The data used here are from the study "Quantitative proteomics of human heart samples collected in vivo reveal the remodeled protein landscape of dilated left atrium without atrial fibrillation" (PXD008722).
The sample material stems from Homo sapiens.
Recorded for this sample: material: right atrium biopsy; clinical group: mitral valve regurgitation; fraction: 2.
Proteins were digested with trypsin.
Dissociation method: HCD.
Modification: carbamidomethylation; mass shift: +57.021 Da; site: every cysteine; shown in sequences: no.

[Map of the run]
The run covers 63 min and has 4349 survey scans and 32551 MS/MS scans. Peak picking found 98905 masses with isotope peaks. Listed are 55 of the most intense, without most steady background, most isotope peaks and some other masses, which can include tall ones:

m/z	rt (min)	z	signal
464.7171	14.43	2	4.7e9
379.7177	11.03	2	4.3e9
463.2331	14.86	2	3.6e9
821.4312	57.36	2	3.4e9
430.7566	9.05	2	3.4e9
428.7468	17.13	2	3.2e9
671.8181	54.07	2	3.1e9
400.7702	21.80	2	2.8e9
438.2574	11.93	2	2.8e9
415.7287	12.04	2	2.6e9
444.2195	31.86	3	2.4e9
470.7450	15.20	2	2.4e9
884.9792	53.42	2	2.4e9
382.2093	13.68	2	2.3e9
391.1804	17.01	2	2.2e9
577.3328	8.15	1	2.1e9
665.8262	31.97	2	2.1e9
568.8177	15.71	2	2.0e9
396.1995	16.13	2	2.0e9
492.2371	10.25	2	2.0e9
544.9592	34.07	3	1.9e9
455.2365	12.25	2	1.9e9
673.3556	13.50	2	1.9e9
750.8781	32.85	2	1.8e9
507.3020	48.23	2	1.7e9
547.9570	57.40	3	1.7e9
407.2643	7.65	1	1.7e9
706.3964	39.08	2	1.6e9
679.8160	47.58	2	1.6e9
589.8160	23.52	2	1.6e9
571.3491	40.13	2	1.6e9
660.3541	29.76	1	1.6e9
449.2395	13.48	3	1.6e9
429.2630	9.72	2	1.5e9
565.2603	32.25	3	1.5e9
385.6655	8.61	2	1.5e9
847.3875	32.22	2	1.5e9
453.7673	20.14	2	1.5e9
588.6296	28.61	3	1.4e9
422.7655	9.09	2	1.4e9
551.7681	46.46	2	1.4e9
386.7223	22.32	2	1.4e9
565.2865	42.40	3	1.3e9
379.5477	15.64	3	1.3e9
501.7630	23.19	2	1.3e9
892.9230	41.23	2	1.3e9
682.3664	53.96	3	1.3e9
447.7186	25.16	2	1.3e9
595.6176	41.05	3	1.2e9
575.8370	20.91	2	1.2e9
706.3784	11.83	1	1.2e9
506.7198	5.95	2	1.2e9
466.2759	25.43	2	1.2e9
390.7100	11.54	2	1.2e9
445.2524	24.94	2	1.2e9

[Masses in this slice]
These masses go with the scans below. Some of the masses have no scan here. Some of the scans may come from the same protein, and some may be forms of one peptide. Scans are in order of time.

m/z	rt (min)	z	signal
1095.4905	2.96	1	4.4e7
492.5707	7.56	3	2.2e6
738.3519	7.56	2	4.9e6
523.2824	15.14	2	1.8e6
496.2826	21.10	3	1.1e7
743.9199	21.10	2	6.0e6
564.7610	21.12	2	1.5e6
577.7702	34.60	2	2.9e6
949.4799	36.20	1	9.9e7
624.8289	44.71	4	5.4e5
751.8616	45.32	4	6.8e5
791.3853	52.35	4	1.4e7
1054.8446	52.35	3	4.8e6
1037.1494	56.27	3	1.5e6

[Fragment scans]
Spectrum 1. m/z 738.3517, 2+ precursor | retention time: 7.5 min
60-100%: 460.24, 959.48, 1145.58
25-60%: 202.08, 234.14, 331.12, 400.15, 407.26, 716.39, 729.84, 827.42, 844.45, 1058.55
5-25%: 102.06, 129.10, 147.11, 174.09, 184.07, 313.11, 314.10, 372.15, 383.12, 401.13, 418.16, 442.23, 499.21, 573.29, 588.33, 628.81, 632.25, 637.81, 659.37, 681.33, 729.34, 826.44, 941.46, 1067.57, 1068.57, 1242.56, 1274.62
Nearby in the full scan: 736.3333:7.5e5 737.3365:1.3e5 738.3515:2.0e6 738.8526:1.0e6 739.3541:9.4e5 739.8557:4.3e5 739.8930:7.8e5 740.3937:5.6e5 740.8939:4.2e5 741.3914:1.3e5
What each peak is: 102.06 (imm(E)), 129.10 (y1-H2O), 147.11 (y1), 174.09 (a2), 184.07 (b2-H2O), 202.08 (b2), 234.14 (y2), 313.11 (b3-H2O), 314.10 (b3-NH3), 331.12 (b3), 372.15 (int. DQGA), 400.15 (b4-H2O), 401.13 (b4-NH3), 418.16 (b4), 442.23 (y4-H2O), 460.24 (y4), 499.21 (b5-H2O), 573.29 (y11^2+), 588.33 (y5), 628.81 (y12-H2O^2+), 632.25 (b6), 637.81 (y12^2+), 659.37 (y6), 681.33 (y13^2+), 716.39 (y7), 729.34 (p-H2O^2+), 729.84 (p-NH3^2+), 826.44 (y8-H2O), 827.42 (y8-NH3), 844.45 (y8), 941.46 (y9-H2O), 959.48 (y9), 1058.55 (y10), 1145.58 (y11), 1242.56 (b12), 1274.62 (y12)
Putative peptide: NSESVDQGAKPESK
Reliability: 99%
Not ruled out: none
From: Protein FAM114A2 (FAM114A2, Q9NRY5)

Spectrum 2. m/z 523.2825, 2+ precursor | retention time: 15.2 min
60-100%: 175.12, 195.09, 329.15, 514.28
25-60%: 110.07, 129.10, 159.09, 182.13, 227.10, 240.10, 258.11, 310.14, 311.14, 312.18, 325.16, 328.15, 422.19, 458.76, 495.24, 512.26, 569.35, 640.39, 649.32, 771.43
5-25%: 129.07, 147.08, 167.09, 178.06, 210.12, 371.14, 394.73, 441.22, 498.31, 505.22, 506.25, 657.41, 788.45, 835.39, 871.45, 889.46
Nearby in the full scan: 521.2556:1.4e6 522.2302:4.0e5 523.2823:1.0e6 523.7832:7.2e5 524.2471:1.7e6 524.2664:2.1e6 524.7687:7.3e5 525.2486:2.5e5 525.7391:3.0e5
What each peak is: 175.12 (y1), 240.10 (b2-H2O), 258.11 (b2), 371.14 (b3-H2O), 394.73 (y7^2+), 458.76 (y8^2+), 498.31 (y4-NH3), 514.28 (p-H2O^2+), 569.35 (y5-NH3), 640.39 (y6-NH3), 657.41 (y6), 771.43 (y7-NH3), 788.45 (y7), 871.45 (b8)
Putative peptide: EQMAAALRR
Reliability: 99%
Not ruled out: none
From: KN motif and ankyrin repeat domain-containing protein 3 (KANK3, Q6NY19)

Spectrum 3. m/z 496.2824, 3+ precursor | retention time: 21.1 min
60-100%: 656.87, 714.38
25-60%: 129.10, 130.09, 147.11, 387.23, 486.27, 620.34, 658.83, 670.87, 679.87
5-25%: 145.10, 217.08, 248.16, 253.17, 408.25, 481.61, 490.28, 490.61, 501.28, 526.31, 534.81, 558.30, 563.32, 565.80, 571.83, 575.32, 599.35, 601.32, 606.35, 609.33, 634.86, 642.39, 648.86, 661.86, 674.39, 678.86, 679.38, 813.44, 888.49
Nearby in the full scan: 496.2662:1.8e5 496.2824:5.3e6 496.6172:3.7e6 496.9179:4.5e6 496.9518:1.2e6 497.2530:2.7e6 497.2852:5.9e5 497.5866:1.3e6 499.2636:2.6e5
What each peak is: 129.10 (y1-H2O), 130.09 (y1-NH3), 147.11 (y1), 217.08 (int. SE), 248.16 (y2), 253.17 (b2-NH3), 387.23 (y7^2+), 486.27 (b4), 490.28 (p-H2O^3+), 490.61 (p-NH3^3+), 534.81 (b9^2+), 558.30 (y5-NH3), 563.32 (b10^2+), 575.32 (y5), 599.35 (b5), 609.33 (y11^2+), 620.34 (b11^2+), 661.86 (b12-H2O^2+), 670.87 (b12^2+), 674.39 (y6), 678.86 (y12-NH3^2+), 714.38 (b6), 813.44 (b7), 888.49 (y8)
Putative peptide: LRSELDVVRGNTK
Reliability: 99%
Not ruled out: none
From: TOM1-like protein 2 (TOM1L2, Q6ZVM7)

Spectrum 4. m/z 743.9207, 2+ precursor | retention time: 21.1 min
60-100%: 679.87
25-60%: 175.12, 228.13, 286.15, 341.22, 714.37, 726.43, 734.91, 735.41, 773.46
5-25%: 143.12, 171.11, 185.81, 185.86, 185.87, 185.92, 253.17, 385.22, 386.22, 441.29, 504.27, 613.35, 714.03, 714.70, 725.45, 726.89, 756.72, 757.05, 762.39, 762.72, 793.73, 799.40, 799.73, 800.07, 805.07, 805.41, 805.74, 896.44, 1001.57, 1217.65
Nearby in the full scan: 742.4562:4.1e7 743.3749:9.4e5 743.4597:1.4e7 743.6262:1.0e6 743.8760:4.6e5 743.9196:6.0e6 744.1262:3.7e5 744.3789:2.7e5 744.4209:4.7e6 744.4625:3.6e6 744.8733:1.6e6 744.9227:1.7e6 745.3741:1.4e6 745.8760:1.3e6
What each peak is: 253.17 (b2-NH3), 714.37 (b6), 734.91 (p-H2O^2+), 735.41 (p-NH3^2+), 773.46 (y7), 1001.57 (y9), 1217.65 (y11)
Putative peptide: LRSELDVVRGNTK
Reliability: 90%
Not ruled out: none
From: TOM1-like protein 2 (TOM1L2, Q6ZVM7)

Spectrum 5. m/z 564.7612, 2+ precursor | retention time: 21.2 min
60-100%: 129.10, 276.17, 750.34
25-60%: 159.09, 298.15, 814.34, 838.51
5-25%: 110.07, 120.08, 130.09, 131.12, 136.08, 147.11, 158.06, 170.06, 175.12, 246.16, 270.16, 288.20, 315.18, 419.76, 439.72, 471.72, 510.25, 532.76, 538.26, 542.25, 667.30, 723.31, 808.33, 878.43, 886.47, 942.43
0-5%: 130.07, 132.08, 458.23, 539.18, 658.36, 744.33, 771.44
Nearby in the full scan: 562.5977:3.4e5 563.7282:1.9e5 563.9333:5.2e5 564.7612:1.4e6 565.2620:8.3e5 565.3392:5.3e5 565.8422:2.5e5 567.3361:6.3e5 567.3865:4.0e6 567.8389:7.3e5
What each peak is: 120.08 (imm(F)), 159.09 (imm(W)), 175.12 (y1), 276.17 (y2), 298.15 (b2-NH3), 315.18 (b2), 439.72 (y7-CH4SO^2+), 471.72 (y7^2+), 532.76 (p-CH4SO^2+), 538.26 (y4), 539.18 (int. M(ox)EFD), 667.30 (y5), 750.34 (y6-CH4SO), 814.34 (y6), 878.43 (y7-CH4SO), 942.43 (y7)
Putative peptide: WKM(ox)EFDTR
Reliability: 99%
Not ruled out: none
From: NADH dehydrogenase [ubiquinone] iron-sulfur protein 4, mitochondrial (NDUFS4, O43181)

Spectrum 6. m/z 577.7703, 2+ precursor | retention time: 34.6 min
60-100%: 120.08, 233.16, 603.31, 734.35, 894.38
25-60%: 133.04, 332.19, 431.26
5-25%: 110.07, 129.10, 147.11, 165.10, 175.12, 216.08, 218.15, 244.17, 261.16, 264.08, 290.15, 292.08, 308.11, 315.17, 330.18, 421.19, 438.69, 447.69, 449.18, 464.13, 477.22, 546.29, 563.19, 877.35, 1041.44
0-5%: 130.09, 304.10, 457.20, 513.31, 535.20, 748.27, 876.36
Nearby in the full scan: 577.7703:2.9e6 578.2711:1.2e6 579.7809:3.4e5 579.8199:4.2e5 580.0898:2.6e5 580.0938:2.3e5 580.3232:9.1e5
What each peak is: 120.08 (imm(F)), 129.10 (y1-H2O), 130.09 (y1-NH3), 133.04 (imm(C(cam))), 147.11 (y1), 218.15 (y2), 233.16 (a2), 261.16 (b2), 264.08 (int. CM-CO), 292.08 (int. CM), 304.10 (int. MGD), 308.11 (int. FC), 315.17 (y3-NH3), 332.19 (y3), 421.19 (b3), 431.26 (y4), 438.69 (y8-H2O^2+), 447.69 (y8^2+), 464.13 (int. CMGD), 546.29 (y5), 603.31 (y6), 734.35 (y7), 876.36 (y8-H2O), 877.35 (y8-NH3), 894.38 (y8), 1041.44 (y9)
Putative peptide: LFCMGDVNAK
Reliability: 99%
Not ruled out: none
From: KN motif and ankyrin repeat domain-containing protein 3 (KANK3, Q6NY19)

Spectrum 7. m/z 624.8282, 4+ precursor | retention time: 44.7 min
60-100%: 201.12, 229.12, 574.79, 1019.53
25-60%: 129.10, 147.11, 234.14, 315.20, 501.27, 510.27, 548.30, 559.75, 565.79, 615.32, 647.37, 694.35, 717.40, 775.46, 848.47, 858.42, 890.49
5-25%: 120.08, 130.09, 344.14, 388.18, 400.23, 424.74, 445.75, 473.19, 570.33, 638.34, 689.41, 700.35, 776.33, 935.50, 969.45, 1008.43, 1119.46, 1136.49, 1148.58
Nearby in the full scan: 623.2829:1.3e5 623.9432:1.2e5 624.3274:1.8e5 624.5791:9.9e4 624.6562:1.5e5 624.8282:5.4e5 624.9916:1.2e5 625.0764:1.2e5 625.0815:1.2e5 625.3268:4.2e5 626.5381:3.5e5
What each peak is: 120.08 (imm(F)), 400.23 (y3), 424.74 (y7^2+), 570.33 (b5), 638.34 (y5), 689.41 (a6), 717.40 (b6), 848.47 (y7), 935.50 (y8)
Putative peptide: RKGVEFPM(ox)ADLDALSPIHTPQR with an M+2 precursor
Reliability: 85%
Not ruled out: none
From: TOM1-like protein 2 (TOM1L2, Q6ZVM7)

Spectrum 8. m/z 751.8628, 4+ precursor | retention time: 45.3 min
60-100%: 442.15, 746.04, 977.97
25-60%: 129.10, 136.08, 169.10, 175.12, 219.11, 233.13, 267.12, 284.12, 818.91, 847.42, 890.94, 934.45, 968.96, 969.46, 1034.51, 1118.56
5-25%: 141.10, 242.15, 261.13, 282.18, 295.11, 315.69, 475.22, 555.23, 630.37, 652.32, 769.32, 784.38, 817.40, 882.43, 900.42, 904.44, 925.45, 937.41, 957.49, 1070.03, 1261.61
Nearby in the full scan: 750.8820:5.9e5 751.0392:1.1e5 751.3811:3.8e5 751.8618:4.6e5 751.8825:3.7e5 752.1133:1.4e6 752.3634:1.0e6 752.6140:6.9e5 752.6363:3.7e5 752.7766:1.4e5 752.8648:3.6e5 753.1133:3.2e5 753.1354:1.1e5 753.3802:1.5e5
What each peak is: 136.08 (imm(Y)), 141.10 (int. PA-CO), 169.10 (int. PA), 175.12 (y1), 233.13 (int. M(ox)I-CO), 261.13 (int. M(ox)I), 267.12 (a2), 282.18 (int. PAI), 284.12 (int. DPA), 295.11 (b2), 315.69 (y5^2+), 442.15 (b3), 475.22 (int. M(ox)IVD), 555.23 (b4), 630.37 (y5), 652.32 (y18^3+), 746.04 (y21^3+), 769.32 (b6), 784.38 (y22^3+), 817.40 (y23^3+), 818.91 (y14^2+), 847.42 (y15^2+), 890.94 (y16^2+), 925.45 (y17-H2O^2+), 934.45 (y17^2+), 937.41 (b8), 968.96 (y18-H2O^2+), 969.46 (y18-NH3^2+), 977.97 (y18^2+), 1034.51 (y19^2+), 1070.03 (y20^2+), 1118.56 (y21^2+)
Putative peptide: YMM(ox)IVDPAISSSGPAGSYRPYDEGLRR
Reliability: 95%
Not ruled out: none
From: Lysosomal alpha-glucosidase (GAA, P10253)

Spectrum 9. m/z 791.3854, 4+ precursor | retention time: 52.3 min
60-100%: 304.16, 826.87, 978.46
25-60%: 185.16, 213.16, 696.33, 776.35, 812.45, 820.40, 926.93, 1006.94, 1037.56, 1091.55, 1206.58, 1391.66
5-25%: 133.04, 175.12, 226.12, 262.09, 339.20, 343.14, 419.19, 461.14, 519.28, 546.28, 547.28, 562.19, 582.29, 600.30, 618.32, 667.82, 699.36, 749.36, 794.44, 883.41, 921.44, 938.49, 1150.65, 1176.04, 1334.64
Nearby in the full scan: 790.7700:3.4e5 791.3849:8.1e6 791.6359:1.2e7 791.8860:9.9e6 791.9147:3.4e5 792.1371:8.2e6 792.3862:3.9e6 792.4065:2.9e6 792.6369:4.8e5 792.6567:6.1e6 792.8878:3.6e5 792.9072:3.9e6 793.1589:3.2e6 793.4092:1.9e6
What each peak is: 133.04 (imm(C(cam))), 175.12 (y1), 185.16 (a2), 213.16 (b2), 226.12 (int. PGA), 262.09 (int. TC), 304.16 (y2), 339.20 (int. LPGA), 419.19 (y3), 519.28 (b10^2+), 546.28 (y10^2+), 547.28 (y4), 618.32 (y5), 667.82 (y13^2+), 696.33 (y14^2+), 699.36 (b6), 749.36 (y6), 776.35 (y15^2+), 794.44 (b7-H2O), 812.45 (b7), 820.40 (y7), 826.87 (y16^2+), 883.41 (y17^2+), 921.44 (y8), 926.93 (y18^2+), 978.46 (y9), 1006.94 (y19^2+), 1037.56 (b10), 1091.55 (y10), 1150.65 (b11), 1176.04 (y23^2+), 1206.58 (y11), 1334.64 (y13), 1391.66 (y14)
Putative peptide: VLEDNKLPGAICSLTCGGADIGTAMAKDER
Reliability: 99%
Not ruled out: none
From: Alpha-aminoadipic semialdehyde dehydrogenase (ALDH7A1, P49419)

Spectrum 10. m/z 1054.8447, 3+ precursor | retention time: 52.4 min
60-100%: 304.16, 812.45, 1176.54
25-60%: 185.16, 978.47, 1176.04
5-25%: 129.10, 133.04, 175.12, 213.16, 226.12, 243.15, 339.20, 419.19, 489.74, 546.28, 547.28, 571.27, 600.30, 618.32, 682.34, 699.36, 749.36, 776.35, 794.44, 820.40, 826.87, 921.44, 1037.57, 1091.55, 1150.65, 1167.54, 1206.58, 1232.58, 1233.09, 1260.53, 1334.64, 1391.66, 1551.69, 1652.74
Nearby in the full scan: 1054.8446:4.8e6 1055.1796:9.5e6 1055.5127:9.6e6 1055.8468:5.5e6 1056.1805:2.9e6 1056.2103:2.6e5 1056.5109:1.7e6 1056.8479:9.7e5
The same neutral mass as scan 9, at another charge and at about the same time. Shared peaks include scan 9's y10, y10^2+, y11, y13, y14, y15^2+, y16^2+ and y23^2+.
What each peak is: 133.04 (imm(C(cam))), 175.12 (y1), 185.16 (a2), 213.16 (b2), 226.12 (int. PGA), 243.15 (int. NK), 304.16 (y2), 339.20 (int. LPGA), 419.19 (y3), 489.74 (y9^2+), 546.28 (y10^2+), 547.28 (y4), 571.27 (b5), 618.32 (y5), 682.34 (b6-NH3), 699.36 (b6), 749.36 (y6), 776.35 (y15^2+), 794.44 (b7-H2O), 812.45 (b7), 820.40 (y7), 826.87 (y16^2+), 921.44 (y8), 978.47 (y9), 1037.57 (b10), 1091.55 (y10), 1150.65 (b11), 1167.54 (y23-NH3^2+), 1176.04 (y23^2+), 1176.54 (y23^2+ M+1), 1206.58 (y11), 1232.58 (y24^2+), 1233.09 (y24^2+ M+1), 1334.64 (y13), 1391.66 (y14), 1551.69 (y15), 1652.74 (y16)
Putative peptide: VLEDNKLPGAICSLTCGGADIGTAMAKDER
Reliability: 99%
Not ruled out: none
From: Alpha-aminoadipic semialdehyde dehydrogenase (ALDH7A1, P49419)

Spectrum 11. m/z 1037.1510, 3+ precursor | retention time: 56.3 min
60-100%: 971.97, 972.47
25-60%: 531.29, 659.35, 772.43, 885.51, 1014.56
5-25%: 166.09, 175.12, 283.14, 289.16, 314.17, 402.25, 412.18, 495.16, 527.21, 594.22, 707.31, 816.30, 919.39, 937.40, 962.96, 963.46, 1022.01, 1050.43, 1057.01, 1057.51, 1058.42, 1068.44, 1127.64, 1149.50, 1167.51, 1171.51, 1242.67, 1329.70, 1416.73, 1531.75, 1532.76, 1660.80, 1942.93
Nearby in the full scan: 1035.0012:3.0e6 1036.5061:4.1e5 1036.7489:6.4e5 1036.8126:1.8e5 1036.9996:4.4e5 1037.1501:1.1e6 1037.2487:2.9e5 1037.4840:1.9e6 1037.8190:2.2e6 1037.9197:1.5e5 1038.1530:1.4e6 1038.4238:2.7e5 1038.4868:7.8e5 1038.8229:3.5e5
What each peak is: 175.12 (y1), 283.14 (int. PGQ), 289.16 (y2), 402.25 (y3), 412.18 (int. PGQE), 495.16 (int. MSEM(ox)), 527.21 (int. PGQED), 531.29 (y4), 594.22 (b5), 659.35 (y5), 707.31 (b6), 772.43 (y6), 885.51 (y7), 919.39 (b8-H2O), 937.40 (b8), 962.96 (y17-H2O^2+), 963.46 (y17-NH3^2+), 971.97 (y17^2+), 972.47 (y17^2+ M+1), 1014.56 (y8), 1050.43 (b9-H2O), 1068.44 (b9), 1127.64 (y9), 1149.50 (b10-H2O), 1167.51 (b10), 1242.67 (y10), 1329.70 (y11), 1416.73 (y12), 1531.75 (y13), 1532.76 (y13 M+1), 1660.80 (y14), 1942.93 (y17)
Putative peptide: VMSEM(ox)LTEMVPGQEDSSDLELLQELNR
Reliability: 50%
Not ruled out: VM(ox)SEMLTEMVPGQEDSSDLELLQELNR, probability 45%
Localization is not certain.
From: TOM1-like protein 2 (TOM1L2, Q6ZVM7)

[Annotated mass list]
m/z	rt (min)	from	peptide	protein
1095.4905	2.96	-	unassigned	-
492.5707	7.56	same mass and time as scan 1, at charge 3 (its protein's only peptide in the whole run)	NSESVDQGAKPESK	FAM114A2 (rests on one peptide)
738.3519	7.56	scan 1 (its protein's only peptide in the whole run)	NSESVDQGAKPESK	FAM114A2 (rests on one peptide)
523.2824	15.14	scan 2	EQMAAALRR	KANK3
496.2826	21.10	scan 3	LRSELDVVRGNTK	TOM1L2
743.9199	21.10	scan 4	LRSELDVVRGNTK	TOM1L2
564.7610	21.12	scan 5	WKM(ox)EFDTR	NDUFS4
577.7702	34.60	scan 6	LFCMGDVNAK	KANK3
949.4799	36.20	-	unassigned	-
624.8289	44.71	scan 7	RKGVEFPM(ox)ADLDALSPIHTPQR with an M+2 precursor	TOM1L2
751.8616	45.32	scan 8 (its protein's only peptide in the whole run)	YMM(ox)IVDPAISSSGPAGSYRPYDEGLRR	GAA (rests on one peptide)
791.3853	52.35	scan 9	VLEDNKLPGAICSLTCGGADIGTAMAKDER	ALDH7A1
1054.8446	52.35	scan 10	VLEDNKLPGAICSLTCGGADIGTAMAKDER	ALDH7A1
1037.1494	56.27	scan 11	VMSEM(ox)LTEMVPGQEDSSDLELLQELNR (site uncertain)	TOM1L2

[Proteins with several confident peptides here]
- Scans 2 and 6: 2 peptides of KN motif and ankyrin repeat domain-containing protein 3 (KANK3, Q6NY19). These scans cover residues 188-196 and 682-691 of its 821 residues.
- Scans 3, 4, 7 and 11: 3 peptides of TOM1-like protein 2 (TOM1L2, Q6ZVM7). These scans cover residues 146-167 and 224-263 of its 507 residues.